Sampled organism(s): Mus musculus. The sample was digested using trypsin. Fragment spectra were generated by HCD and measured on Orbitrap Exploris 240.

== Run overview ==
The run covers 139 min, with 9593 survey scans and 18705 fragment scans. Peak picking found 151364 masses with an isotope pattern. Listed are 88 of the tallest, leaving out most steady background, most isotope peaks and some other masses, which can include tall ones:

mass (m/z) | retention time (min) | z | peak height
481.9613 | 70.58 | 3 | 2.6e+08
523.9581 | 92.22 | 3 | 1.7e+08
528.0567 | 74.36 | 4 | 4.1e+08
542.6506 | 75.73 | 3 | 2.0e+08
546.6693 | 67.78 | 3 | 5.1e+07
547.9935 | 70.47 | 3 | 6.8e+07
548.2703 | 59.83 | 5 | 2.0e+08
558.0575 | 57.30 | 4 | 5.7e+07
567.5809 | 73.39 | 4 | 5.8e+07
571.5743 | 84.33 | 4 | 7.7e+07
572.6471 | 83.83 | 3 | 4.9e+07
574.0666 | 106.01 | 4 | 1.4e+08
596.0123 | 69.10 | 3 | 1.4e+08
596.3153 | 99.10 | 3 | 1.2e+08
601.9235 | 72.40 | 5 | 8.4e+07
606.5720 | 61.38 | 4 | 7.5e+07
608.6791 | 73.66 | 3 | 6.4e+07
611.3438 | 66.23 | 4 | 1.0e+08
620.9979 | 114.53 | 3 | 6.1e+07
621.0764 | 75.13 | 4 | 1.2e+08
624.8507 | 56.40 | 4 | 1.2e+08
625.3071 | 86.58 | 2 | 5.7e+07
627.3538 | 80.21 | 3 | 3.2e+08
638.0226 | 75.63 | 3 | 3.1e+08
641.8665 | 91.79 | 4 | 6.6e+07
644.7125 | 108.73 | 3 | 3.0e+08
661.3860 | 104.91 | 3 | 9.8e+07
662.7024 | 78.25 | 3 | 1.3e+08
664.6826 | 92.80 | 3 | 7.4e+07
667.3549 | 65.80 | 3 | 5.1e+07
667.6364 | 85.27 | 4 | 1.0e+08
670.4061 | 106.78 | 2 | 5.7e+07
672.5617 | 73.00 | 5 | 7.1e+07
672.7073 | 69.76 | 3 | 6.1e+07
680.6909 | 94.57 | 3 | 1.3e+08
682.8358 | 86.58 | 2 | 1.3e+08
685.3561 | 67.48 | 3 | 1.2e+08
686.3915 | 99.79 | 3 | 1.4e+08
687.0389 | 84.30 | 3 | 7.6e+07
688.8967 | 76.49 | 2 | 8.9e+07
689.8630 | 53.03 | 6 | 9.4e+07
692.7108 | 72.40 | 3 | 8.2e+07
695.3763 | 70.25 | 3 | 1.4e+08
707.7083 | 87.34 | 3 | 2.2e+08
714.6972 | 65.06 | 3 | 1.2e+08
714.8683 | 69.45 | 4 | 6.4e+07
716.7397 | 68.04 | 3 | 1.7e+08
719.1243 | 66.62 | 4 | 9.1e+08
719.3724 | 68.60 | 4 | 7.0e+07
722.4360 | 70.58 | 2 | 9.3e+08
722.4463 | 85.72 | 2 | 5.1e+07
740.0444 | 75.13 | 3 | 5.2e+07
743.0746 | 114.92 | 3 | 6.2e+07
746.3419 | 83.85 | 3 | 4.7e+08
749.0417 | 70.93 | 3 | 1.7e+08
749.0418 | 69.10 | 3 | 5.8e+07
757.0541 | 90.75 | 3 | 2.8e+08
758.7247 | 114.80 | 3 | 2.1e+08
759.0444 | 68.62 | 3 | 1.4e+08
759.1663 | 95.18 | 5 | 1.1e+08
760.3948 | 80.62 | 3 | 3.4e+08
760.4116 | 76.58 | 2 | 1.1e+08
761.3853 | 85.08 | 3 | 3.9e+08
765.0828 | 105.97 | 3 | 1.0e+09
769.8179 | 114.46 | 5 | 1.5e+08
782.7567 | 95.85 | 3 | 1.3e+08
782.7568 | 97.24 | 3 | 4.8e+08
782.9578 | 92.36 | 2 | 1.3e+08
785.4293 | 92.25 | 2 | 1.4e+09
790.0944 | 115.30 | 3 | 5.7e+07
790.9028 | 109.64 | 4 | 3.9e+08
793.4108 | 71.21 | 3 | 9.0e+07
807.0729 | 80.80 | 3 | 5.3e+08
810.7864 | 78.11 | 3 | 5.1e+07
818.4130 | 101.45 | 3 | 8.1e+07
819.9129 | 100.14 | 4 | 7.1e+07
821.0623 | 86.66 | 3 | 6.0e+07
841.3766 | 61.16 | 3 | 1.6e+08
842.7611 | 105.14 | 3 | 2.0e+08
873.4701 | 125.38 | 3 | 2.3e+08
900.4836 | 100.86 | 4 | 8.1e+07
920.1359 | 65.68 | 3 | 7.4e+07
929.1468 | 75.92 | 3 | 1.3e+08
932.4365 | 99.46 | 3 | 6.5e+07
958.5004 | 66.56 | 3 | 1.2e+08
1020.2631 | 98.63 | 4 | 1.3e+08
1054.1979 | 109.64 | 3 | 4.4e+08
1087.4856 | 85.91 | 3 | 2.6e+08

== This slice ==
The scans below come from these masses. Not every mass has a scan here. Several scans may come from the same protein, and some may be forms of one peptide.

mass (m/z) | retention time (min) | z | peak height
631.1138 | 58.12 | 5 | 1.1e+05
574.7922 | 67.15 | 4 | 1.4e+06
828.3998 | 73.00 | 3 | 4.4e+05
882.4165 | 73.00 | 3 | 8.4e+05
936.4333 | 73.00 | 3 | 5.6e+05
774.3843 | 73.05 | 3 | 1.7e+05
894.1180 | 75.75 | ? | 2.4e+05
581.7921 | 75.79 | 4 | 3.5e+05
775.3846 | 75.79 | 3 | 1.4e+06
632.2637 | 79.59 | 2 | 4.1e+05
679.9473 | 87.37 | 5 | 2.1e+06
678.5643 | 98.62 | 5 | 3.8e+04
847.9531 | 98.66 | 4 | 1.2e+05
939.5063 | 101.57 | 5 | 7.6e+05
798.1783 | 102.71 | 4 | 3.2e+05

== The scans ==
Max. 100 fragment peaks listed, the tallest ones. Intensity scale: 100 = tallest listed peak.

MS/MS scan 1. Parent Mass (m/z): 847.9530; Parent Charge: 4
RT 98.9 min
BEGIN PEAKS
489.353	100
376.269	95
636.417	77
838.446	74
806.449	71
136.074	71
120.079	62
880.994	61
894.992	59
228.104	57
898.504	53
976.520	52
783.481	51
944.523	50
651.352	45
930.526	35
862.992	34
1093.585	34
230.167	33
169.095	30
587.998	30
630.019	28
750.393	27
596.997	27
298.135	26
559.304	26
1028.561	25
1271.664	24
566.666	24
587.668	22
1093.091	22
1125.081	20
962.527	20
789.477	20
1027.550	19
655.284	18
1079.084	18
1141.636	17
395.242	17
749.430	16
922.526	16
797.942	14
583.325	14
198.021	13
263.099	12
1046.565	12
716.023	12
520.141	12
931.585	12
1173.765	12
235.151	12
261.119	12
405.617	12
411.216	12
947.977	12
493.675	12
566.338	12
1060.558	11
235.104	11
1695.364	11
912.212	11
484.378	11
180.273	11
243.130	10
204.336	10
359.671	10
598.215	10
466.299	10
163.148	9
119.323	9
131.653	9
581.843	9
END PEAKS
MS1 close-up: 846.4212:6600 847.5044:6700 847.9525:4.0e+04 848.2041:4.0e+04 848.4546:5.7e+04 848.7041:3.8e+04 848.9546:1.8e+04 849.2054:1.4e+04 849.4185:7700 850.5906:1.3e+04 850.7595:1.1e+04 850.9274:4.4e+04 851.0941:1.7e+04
Peptide call: (tmt)-SK(tmt)DM(ox)IIRGGENIYPAELEDFFLK(tmt) 90%
Source protein: Medium-chain acyl-CoA ligase ACSF2, mitochondrial (Acsf2, Q8VCW8)
What each peak is: 120.08 imm(F), 136.07 imm(Y), 230.17 whole tag, 298.14 internal-PAE, 376.27 y1, 395.24 b3++, 411.22 internal-PAEL, 489.35 y2, 559.30 b11+++, 581.84 b6++, 597.00 b12+++, 636.42 y3, 651.35 b13+++, 655.28 internal-PAELED, 750.39 b16+++, 783.48 y4, 789.48 b3, 838.45 b11++, 894.99 b12++, 898.50 y5, 976.52 b13++, 1027.55 y6, 1060.56 b15++, 1125.08 b16++

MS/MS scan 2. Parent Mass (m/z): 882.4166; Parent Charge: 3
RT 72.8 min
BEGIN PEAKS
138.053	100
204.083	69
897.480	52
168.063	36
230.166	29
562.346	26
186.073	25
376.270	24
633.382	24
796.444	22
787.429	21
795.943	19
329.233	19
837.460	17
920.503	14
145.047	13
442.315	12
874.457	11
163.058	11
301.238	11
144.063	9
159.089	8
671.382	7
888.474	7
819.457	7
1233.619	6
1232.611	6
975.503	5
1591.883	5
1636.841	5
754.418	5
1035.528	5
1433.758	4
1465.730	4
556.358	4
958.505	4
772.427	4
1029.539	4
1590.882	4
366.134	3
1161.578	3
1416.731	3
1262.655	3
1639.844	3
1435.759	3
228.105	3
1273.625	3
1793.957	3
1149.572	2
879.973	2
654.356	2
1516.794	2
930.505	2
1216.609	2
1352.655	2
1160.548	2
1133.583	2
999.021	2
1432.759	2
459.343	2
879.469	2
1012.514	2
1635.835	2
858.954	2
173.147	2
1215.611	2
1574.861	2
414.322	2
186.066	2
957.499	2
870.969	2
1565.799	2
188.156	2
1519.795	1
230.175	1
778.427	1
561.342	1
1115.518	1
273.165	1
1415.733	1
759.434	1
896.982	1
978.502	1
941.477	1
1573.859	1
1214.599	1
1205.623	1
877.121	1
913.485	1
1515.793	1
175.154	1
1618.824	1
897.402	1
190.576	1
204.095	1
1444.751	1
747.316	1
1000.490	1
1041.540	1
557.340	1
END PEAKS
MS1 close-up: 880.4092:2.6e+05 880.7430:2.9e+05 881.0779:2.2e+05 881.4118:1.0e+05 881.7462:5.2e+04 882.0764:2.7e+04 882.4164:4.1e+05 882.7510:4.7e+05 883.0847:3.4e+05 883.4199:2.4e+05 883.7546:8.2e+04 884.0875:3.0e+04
Peptide call: (tmt)-VINDTWAWK(tmt) plus an N-glycan near 1054 Da; its composition is open 90%
Source protein: Hypoxia up-regulated protein 1 (Hyou1, Q9JKR6)
What each peak is: 138.05 HexNAc fragment, 144.06 HexNAc fragment, 159.09 imm(W), 168.06 HexNAc-2H2O, 186.07 HexNAc-H2O, 204.08 HexNAc, 230.17 whole tag, 273.17 y2-NH3++, 301.24 a1, 329.23 b1, 366.13 HexHexNAc, 376.27 y1, 414.32 a2, 442.32 b2, 556.36 b3, 562.35 y2, 633.38 y3, 654.36 b4-NH3, 671.38 b4, 754.42 b5-H2O, 772.43 b5, 795.94 Y0++, 796.44 Y0++ isotope, 819.46 y4, 897.48 Y1++, 920.50 y5, 930.51 a6, 941.48 b6-NH3, 958.51 b6, 999.02 Y2++, 1012.51 b7-NH3, 1029.54 b7, 1035.53 y6, 1149.57 y7, 1262.66 y8, 1590.88 Y0, 1591.88 Y0 isotope, 1793.96 Y1

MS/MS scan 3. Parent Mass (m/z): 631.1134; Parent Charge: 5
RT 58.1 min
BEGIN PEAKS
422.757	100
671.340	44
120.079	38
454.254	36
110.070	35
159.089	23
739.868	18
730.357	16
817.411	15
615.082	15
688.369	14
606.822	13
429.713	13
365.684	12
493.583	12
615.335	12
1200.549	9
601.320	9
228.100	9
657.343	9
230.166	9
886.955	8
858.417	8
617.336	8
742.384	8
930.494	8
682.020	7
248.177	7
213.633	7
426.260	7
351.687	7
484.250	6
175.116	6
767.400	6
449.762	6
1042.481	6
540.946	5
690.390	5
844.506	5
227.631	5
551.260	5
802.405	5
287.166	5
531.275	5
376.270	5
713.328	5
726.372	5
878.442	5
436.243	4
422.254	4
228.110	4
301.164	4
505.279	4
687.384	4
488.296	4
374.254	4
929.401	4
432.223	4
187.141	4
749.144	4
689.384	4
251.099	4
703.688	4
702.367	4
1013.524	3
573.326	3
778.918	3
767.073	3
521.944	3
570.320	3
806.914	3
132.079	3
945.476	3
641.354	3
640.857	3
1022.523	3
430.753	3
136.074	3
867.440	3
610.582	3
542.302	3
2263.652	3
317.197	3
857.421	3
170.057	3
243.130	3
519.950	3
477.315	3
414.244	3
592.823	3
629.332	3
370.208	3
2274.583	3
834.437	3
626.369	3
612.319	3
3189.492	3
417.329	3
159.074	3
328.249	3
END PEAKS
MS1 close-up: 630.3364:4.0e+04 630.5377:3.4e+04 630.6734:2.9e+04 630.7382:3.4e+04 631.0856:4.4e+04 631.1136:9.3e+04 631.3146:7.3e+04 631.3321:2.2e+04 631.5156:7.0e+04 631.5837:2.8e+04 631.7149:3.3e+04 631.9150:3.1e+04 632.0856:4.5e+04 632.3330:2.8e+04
Peptide call: (tmt)-SHFEQWGTLTDC(cam)VVM(ox)RDPNTK(tmt)R 90%
Source protein: Heterogeneous nuclear ribonucleoprotein A1 (Hnrnpa1, P49312)
What each peak is: 110.07 imm(H), 120.08 imm(F), 159.07 internal-GT, 159.09 imm(W), 175.12 y1, 227.63 b2++, 230.17 whole tag, 301.16 b3++, 317.20 b1, 365.68 b4++, 414.24 y5-NH3++, 422.76 y5++, 426.26 a2, 429.71 b5++, 436.24 b2-H2O, 454.25 b2, 540.95 y11+++, 551.26 b7++, 573.33 a3, 601.32 b3, 702.37 a4, 730.36 b4, 802.41 y11-NH3++, 844.51 y5, 858.42 b5

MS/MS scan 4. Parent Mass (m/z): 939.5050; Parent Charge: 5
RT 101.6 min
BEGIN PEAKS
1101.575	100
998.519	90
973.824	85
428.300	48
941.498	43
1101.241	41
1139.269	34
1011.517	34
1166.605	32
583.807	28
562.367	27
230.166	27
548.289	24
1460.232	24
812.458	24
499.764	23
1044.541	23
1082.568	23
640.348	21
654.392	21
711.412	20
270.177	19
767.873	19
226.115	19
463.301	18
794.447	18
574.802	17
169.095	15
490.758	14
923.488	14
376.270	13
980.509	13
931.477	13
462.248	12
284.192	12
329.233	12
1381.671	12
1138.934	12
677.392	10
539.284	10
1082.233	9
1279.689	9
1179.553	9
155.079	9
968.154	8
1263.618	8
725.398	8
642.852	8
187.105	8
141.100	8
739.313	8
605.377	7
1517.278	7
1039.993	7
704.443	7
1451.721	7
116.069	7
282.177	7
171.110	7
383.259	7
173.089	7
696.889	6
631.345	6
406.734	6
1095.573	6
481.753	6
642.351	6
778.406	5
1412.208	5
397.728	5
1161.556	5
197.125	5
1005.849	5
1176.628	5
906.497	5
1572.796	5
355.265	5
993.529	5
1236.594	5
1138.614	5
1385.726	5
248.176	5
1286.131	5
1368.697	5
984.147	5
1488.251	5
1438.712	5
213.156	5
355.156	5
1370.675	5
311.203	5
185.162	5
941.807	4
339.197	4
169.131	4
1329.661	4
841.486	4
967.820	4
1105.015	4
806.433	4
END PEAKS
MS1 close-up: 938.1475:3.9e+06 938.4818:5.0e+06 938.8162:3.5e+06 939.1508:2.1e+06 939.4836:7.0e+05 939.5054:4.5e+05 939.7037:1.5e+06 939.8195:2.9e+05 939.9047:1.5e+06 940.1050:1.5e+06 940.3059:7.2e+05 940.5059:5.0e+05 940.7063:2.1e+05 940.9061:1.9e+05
Peptide call: (tmt)-VVPEGTEGPALLGLVLPSGK(tmt)LETSLQDRDQGGSQEDVSK(tmt) 99%
Source protein: Erythrocyte membrane protein band 4.1 like 1 (Epb41l1, E9PV14)
What each peak is: 141.10 internal-PA-CO, 155.08 internal-GP, 169.10 internal-PA, 169.13 internal-VP-CO, 171.11 internal-LG, 185.16 internal-LV-CO, 187.11 internal-VS, 197.13 internal-VP, 213.16 internal-LV, 226.12 internal-GPA, 230.17 whole tag, 270.18 internal-GLV, 282.18 internal-PAL, 284.19 internal-LLG, 329.23 b1, 339.20 y4++, 355.16 internal-EGPA, 376.27 y1, 383.26 internal-LGLV, 428.30 b2, 463.30 y2, 562.37 y3, 654.39 b4, 677.39 y4, 711.41 b5, 767.87 y12++, 794.45 b6-H2O, 806.43 y5, 812.46 b6, 841.49 internal-PSGK(tmt)LE, 923.49 b7-H2O, 941.50 b7, 973.82 y23+++, 980.51 b8-H2O, 998.52 b8, 1011.52 y24+++, 1039.99 y17++, 1044.54 y25+++, 1082.23 y26+++, 1082.57 y26+++ isotope, 1095.57 b9, 1101.24 y27+++, 1101.58 y27+++ isotope, 1138.61 a10, 1138.93 y28+++, 1139.27 y28+++ isotope, 1166.61 b10, 1176.63 y29+++, 1263.62 y10, 1279.69 b11, 1451.72 y23-NH3++, 1460.23 y23++

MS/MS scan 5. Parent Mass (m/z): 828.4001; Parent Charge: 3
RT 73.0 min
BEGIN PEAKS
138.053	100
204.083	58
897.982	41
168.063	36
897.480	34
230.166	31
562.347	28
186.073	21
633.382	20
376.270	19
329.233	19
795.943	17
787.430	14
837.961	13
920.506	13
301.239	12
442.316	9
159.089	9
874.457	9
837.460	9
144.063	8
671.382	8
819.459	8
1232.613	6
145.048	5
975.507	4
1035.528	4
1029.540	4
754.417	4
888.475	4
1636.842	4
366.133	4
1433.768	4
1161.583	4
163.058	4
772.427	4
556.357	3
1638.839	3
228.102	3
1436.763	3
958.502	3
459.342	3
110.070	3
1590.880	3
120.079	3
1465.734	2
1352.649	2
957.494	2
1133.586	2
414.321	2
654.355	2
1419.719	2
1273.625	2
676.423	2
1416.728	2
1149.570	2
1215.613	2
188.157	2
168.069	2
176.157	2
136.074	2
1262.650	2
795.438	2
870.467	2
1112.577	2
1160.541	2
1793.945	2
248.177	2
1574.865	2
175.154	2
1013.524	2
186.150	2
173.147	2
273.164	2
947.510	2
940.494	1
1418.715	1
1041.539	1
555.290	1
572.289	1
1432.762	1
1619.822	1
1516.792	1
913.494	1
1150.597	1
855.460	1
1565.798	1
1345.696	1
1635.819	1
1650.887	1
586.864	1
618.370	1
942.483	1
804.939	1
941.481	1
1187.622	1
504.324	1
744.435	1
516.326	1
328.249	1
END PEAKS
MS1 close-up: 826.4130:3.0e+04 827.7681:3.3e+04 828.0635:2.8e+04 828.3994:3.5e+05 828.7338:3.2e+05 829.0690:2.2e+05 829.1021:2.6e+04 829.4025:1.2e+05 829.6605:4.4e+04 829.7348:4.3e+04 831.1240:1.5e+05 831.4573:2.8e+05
Peptide call: (tmt)-VINDTWAWK(tmt) carrying about 892 Da of N-glycan of unsettled composition 90%
Source protein: Hypoxia up-regulated protein 1 (Hyou1, Q9JKR6)
What each peak is: 138.05 HexNAc fragment, 144.06 HexNAc fragment, 159.09 imm(W), 168.06 HexNAc-2H2O, 186.07 HexNAc-H2O, 204.08 HexNAc, 230.17 whole tag, 273.16 y2-NH3++, 301.24 a1, 329.23 b1, 366.13 HexHexNAc, 376.27 y1, 414.32 a2, 442.32 b2, 556.36 b3, 562.35 y2, 633.38 y3, 654.36 b4-NH3, 671.38 b4, 744.44 a5, 754.42 b5-H2O, 772.43 b5, 795.94 Y0++, 819.46 y4, 897.48 Y1++, 897.98 Y1++ isotope, 920.51 y5, 940.49 b6-H2O, 941.48 b6-NH3, 942.48 b6-NH3 isotope, 958.50 b6, 1029.54 b7, 1035.53 y6, 1149.57 y7, 1187.62 a8, 1215.61 b8, 1262.65 y8, 1590.88 Y0

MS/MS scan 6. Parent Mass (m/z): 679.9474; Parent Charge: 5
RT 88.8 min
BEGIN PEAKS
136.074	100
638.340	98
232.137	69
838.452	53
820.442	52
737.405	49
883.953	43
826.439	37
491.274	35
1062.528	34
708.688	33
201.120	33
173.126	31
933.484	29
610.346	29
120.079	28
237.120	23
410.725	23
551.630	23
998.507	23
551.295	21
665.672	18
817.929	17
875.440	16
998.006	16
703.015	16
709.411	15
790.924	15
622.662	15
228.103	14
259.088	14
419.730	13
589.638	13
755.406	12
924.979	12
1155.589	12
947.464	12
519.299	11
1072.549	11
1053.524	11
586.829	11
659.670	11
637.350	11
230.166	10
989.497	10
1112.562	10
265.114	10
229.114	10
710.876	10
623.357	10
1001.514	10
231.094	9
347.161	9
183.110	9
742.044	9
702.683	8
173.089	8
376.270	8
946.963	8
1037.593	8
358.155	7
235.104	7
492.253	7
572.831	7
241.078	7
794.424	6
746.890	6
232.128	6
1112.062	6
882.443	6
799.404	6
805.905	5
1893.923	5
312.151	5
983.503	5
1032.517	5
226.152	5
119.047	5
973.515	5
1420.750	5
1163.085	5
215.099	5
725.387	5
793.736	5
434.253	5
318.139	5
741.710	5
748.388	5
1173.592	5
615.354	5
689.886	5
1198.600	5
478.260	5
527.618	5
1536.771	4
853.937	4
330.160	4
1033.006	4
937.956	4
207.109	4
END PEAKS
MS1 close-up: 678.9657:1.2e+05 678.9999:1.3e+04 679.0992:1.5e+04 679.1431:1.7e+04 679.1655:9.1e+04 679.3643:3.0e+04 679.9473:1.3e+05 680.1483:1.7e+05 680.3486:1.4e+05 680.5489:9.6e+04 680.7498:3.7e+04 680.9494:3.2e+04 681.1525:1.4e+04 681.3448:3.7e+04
Peptide call: (tmt)-GFGFVTYATVEEVDAAMNARPHK(tmt)VDGR 99%
Source protein: Heterogeneous nuclear ribonucleoprotein A1 (Hnrnpa1, P49312)
What each peak is: 120.08 imm(F), 136.07 imm(Y), 173.09 internal-AT, 173.13 internal-VT-CO, 183.11 internal-VT-H2O, 201.12 internal-VT, 207.11 internal-YA-CO, 215.10 internal-VD, 229.11 internal-VE, 230.17 whole tag, 231.09 internal-EE-CO, 232.14 y2, 235.10 internal-YA, 237.12 internal-TY-CO, 241.08 internal-EE-H2O, 259.09 internal-EE, 265.11 internal-TY, 312.15 internal-TVE-H2O, 330.16 internal-TVE, 347.16 y3, 358.16 internal-VEE, 434.25 b2, 491.27 b3, 519.30 y7++, 527.62 y12+++, 551.30 y13+++, 551.63 y13+++ isotope, 589.64 y14+++, 610.35 a4, 622.66 y15+++, 638.34 b4, 665.67 y16+++, 689.89 y10++, 708.69 y17+++, 709.41 a5, 737.41 b5, 741.71 y18+++, 742.04 y18+++ isotope, 746.89 y11-NH3++, 755.41 y11++, 790.92 y12++, 817.93 y13-NH3++, 820.44 b6-H2O, 826.44 y13++, 838.45 b6, 875.44 y14-NH3++, 883.95 y14++, 924.98 y15-NH3++, 933.48 y15++, 973.52 a7, 983.50 b7-H2O, 989.50 y16-NH3++, 998.01 y16++, 998.51 y16++ isotope, 1001.51 b7, 1037.59 y7, 1053.52 y17-H2O++, 1062.53 y17++, 1072.55 b8, 1112.06 y18++, 1112.56 y18++ isotope, 1155.59 b9-H2O, 1173.59 b9

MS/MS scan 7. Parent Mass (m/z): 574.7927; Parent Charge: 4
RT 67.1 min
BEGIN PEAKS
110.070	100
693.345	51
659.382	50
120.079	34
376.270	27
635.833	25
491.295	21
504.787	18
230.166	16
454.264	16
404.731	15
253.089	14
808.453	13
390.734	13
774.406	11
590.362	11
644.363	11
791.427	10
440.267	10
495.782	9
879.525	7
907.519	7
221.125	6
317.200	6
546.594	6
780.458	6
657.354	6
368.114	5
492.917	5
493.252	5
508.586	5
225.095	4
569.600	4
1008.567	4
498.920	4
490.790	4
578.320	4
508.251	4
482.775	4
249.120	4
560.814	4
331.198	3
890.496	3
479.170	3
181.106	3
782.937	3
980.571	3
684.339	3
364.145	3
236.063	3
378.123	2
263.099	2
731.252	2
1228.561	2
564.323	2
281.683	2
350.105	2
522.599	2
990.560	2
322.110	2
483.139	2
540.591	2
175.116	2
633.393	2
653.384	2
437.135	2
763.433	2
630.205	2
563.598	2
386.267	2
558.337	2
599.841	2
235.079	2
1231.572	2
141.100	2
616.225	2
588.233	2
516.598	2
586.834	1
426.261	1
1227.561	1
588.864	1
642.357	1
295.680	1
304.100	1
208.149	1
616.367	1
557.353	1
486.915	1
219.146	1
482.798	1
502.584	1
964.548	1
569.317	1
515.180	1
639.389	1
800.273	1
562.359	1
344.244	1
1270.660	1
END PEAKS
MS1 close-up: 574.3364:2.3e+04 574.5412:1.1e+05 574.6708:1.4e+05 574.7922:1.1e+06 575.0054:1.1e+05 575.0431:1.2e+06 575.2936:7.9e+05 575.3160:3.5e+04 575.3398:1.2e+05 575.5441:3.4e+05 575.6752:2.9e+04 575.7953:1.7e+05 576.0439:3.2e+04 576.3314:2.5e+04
Peptide call: (tmt)-RGFAFVTFDDHDS(-h2o)VDK(tmt) 85%
Source protein: Heterogeneous nuclear ribonucleoprotein A1 (Hnrnpa1, P49312)
What each peak is: 110.07 imm(H), 120.08 imm(F), 221.13 internal-TF-CO, 225.10 internal-DH-CO, 230.17 whole tag, 249.12 internal-TF, 253.09 internal-DH, 263.10 internal-FD, 295.68 b3++, 304.10 internal-HDS(-h2o)-H2O, 322.11 internal-HDS(-h2o), 331.20 b4++, 364.15 internal-TFD, 368.11 internal-DDH, 376.27 y1, 378.12 internal-FDD, 386.27 b1, 404.73 b5++, 426.26 b2-NH3, 437.14 internal-DHDS(-h2o), 454.26 b6++, 479.17 internal-TFDD, 483.14 internal-DDHD, 491.30 y2, 495.78 b7-H2O++, 504.79 b7++, 508.25 b11+++, 508.59 b11+++ isotope, 515.18 internal-FDDH, 546.59 b12+++, 562.36 a3, 569.32 b8-H2O++, 569.60 b13+++, 578.32 b8++, 635.83 b9++, 642.36 y4-NH3, 644.36 b4-NH3, 659.38 y4, 684.34 b10-H2O++, 693.35 b10++, 774.41 y5, 780.46 a5, 791.43 b5-NH3, 808.45 b5, 879.53 a6, 890.50 b6-NH3, 907.52 b6, 980.57 a7, 990.56 b7-H2O, 1008.57 b7, 1270.66 b9

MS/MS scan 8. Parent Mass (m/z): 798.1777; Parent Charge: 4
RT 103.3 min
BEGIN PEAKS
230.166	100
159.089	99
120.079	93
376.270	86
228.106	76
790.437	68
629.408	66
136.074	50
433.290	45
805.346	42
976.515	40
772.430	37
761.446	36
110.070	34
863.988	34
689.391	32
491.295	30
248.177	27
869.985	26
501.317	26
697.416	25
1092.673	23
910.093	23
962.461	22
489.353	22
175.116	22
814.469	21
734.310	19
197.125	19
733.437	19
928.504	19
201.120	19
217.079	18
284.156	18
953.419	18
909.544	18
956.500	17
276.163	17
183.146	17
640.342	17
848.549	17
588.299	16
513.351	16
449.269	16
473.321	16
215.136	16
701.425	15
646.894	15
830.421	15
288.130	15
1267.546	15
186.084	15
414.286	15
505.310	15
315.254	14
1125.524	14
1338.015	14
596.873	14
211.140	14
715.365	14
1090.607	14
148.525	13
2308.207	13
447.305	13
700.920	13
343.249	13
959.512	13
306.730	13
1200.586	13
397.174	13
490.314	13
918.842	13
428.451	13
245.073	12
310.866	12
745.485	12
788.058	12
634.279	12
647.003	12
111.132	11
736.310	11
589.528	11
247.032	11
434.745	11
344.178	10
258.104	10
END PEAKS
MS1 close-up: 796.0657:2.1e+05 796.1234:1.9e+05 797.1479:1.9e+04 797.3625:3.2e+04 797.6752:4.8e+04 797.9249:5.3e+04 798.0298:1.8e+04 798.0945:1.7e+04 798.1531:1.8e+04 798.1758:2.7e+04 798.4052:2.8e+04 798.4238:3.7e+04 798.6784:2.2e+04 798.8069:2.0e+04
Peptide call: (tmt)-LSATSTWLEDEGFGATTVMLK(tmt)DK(tmt) isolated at M+2 98%
Source protein: Hypoxia up-regulated protein 1 (Hyou1, Q9JKR6)
What each peak is: 120.08 imm(F), 159.09 imm(W), 230.17 whole tag, 315.25 a1, 343.25 b1, 376.27 y1, 473.32 a3, 491.30 y2, 501.32 b3, 646.89 y7++, 689.39 b5, 697.42 y8++, 761.45 y10++, 772.43 b6-H2O, 790.44 b6, 848.55 y3, 976.52 b7, 1092.67 y5

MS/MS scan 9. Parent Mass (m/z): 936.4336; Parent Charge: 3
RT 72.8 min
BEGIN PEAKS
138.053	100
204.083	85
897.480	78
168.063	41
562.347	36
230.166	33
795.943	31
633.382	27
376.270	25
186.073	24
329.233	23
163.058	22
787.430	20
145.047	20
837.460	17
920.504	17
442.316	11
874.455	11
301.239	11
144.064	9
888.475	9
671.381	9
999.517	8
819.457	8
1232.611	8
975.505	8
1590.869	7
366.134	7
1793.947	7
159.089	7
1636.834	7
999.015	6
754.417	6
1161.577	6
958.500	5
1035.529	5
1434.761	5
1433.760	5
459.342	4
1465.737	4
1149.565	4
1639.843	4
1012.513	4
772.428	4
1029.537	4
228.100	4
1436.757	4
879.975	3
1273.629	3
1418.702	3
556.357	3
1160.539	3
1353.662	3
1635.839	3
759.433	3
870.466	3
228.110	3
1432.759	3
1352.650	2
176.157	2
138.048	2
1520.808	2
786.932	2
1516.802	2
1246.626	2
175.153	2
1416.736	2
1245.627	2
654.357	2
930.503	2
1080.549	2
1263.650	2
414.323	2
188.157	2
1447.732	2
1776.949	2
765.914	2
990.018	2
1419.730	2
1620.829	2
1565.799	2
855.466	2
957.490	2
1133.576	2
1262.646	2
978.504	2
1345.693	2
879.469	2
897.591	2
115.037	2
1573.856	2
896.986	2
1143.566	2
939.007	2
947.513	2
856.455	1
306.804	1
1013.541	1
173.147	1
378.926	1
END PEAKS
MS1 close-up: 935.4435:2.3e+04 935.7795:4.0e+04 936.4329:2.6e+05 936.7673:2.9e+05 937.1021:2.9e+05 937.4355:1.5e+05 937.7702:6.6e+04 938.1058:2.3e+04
Peptide call: (tmt)-VINDTWAWK(tmt) plus an N-glycan near 1216 Da; its composition is open 90%
Source protein: Hypoxia up-regulated protein 1 (Hyou1, Q9JKR6)
What each peak is: 138.05 HexNAc fragment, 144.06 HexNAc fragment, 159.09 imm(W), 168.06 HexNAc-2H2O, 186.07 HexNAc-H2O, 204.08 HexNAc, 230.17 whole tag, 301.24 a1, 329.23 b1, 366.13 HexHexNAc, 376.27 y1, 414.32 a2, 442.32 b2, 556.36 b3, 562.35 y2, 633.38 y3, 654.36 b4-NH3, 671.38 b4, 754.42 b5-H2O, 772.43 b5, 795.94 Y0++, 819.46 y4, 897.48 Y1++, 920.50 y5, 958.50 b6, 999.02 Y2++, 999.52 Y2++ isotope, 1012.51 b7-NH3, 1029.54 b7, 1035.53 y6, 1245.63 y8-NH3, 1246.63 y8-NH3 isotope

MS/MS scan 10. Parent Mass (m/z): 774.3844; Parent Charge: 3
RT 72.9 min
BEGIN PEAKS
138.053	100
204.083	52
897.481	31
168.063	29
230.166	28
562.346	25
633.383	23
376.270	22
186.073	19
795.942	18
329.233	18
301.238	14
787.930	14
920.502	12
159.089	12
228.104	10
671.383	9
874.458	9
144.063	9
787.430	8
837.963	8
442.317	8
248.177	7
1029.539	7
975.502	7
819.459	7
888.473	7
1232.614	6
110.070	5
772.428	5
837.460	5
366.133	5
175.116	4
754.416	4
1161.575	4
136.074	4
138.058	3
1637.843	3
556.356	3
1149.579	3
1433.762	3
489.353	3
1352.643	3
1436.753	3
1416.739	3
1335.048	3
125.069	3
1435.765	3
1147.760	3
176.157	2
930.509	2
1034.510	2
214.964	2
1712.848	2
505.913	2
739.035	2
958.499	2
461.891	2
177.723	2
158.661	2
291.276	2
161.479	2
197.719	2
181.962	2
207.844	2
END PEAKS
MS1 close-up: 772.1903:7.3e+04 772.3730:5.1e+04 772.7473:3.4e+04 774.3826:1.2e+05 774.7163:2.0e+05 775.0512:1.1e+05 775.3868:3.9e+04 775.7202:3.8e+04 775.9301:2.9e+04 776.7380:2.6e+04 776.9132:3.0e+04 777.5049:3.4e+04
Peptide call: (tmt)-VINDTWAWK(tmt) plus an N-glycan near 730 Da; its composition is open 90%
Source protein: Hypoxia up-regulated protein 1 (Hyou1, Q9JKR6)
What each peak is: 138.05 HexNAc fragment, 144.06 HexNAc fragment, 159.09 imm(W), 168.06 HexNAc-2H2O, 186.07 HexNAc-H2O, 204.08 HexNAc, 230.17 whole tag, 301.24 a1, 329.23 b1, 366.13 HexHexNAc, 376.27 y1, 442.32 b2, 556.36 b3, 562.35 y2, 633.38 y3, 671.38 b4, 754.42 b5-H2O, 772.43 b5, 795.94 Y0++, 819.46 y4, 897.48 Y1++, 920.50 y5, 1029.54 b7, 1149.58 y7

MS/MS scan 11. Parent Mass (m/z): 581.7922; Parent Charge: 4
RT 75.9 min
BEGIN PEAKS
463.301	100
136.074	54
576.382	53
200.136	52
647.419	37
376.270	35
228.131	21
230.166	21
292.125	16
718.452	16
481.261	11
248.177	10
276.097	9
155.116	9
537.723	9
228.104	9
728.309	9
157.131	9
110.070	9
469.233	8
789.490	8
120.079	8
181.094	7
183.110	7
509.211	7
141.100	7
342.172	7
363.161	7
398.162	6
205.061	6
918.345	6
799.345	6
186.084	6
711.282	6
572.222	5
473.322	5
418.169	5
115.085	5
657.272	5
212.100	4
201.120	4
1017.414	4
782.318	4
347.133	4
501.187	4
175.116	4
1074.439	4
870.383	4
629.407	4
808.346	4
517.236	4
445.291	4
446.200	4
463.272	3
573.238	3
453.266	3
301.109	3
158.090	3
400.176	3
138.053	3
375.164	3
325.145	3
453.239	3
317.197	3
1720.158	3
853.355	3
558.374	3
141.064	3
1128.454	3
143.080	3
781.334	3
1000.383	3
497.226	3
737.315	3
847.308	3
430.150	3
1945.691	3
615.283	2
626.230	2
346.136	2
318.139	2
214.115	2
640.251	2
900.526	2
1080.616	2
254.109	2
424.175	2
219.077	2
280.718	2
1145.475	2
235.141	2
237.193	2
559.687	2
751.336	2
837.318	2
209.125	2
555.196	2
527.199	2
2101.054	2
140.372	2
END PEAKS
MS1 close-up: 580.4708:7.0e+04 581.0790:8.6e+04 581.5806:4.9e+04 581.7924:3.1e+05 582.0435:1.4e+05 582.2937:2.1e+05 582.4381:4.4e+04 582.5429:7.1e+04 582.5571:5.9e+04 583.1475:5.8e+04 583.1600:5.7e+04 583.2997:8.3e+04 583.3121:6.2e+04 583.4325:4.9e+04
Peptide call: NINADEAAAM(ox)GAVYQAAALSK(tmt) 99%
Source protein: Hypoxia up-regulated protein 1 (Hyou1, Q9JKR6)
What each peak is: 115.09 internal-AA-CO, 136.07 imm(Y), 143.08 internal-AA, 158.09 internal-NA-CO, 183.11 internal-LS-H2O, 186.08 internal-NA, 200.14 a2, 201.12 internal-LS, 205.06 internal-M(ox)G, 214.12 internal-AAA, 219.08 internal-AM(ox), 228.13 b2, 230.17 whole tag, 276.10 internal-AM(ox)G, 292.13 internal-YQ, 301.11 internal-NAD, 325.15 b3-NH3, 342.17 b3, 347.13 internal-AAM(ox)G, 363.16 internal-YQA, 375.16 internal-M(ox)GAV, 376.27 y1, 430.15 internal-NADE, 445.29 y2-H2O, 463.30 y2, 558.37 y3-H2O, 576.38 y3, 629.41 y4-H2O, 640.25 b6-NH3, 647.42 y4, 657.27 b6, 711.28 b7-NH3, 718.45 y5, 728.31 b7, 781.33 b8-H2O, 782.32 b8-NH3, 789.49 y6, 799.35 b8, 853.36 b9-NH3, 870.38 b9, 900.53 y7-NH3, 1000.38 b10-NH3, 1017.41 b10, 1074.44 b11, 1080.62 y8, 1128.45 b12-NH3, 1145.48 b12

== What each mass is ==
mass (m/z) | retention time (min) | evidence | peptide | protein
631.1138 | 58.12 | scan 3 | (tmt)-SHFEQWGTLTDC(cam)VVM(ox)RDPNTK(tmt)R | Hnrnpa1
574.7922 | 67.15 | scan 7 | (tmt)-RGFAFVTFDDHDS(-h2o)VDK(tmt) | Hnrnpa1
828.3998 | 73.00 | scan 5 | (tmt)-VINDTWAWK(tmt), glycosylated (about 892 Da of glycan, composition uncertain) | Hyou1
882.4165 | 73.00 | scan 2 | (tmt)-VINDTWAWK(tmt), glycosylated (about 1054 Da of glycan, composition uncertain) | Hyou1
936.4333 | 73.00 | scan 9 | (tmt)-VINDTWAWK(tmt) carrying about 1216 Da of N-glycan of unsettled composition | Hyou1
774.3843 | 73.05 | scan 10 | (tmt)-VINDTWAWK(tmt), glycosylated (about 730 Da of glycan, composition uncertain) | Hyou1
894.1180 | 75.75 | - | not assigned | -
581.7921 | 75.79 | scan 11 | NINADEAAAM(ox)GAVYQAAALSK(tmt) | Hyou1
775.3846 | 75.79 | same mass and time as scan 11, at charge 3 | NINADEAAAM(ox)GAVYQAAALSK(tmt) | Hyou1
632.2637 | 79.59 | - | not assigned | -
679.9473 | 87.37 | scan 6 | (tmt)-GFGFVTYATVEEVDAAMNARPHK(tmt)VDGR | Hnrnpa1
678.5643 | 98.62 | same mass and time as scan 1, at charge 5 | (tmt)-SK(tmt)DM(ox)IIRGGENIYPAELEDFFLK(tmt) | Acsf2
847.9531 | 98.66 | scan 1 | (tmt)-SK(tmt)DM(ox)IIRGGENIYPAELEDFFLK(tmt) | Acsf2
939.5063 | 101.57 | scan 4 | (tmt)-VVPEGTEGPALLGLVLPSGK(tmt)LETSLQDRDQGGSQEDVSK(tmt) | Epb41l1
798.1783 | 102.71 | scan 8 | (tmt)-LSATSTWLEDEGFGATTVMLK(tmt)DK(tmt) isolated at M+2 | Hyou1

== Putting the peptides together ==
- Scans 2, 5, 8, 9, 10 and 11: 3 peptides of Hypoxia up-regulated protein 1 (Hyou1, Q9JKR6). These scans cover residues 408-428, 775-797 and 860-868 of its 999 residues.
- Scans 3, 6 and 7: 3 peptides of Heterogeneous nuclear ribonucleoprotein A1 (Hnrnpa1, P49312). These scans cover residues 32-53, 56-82 and 146-161 of its 320 residues.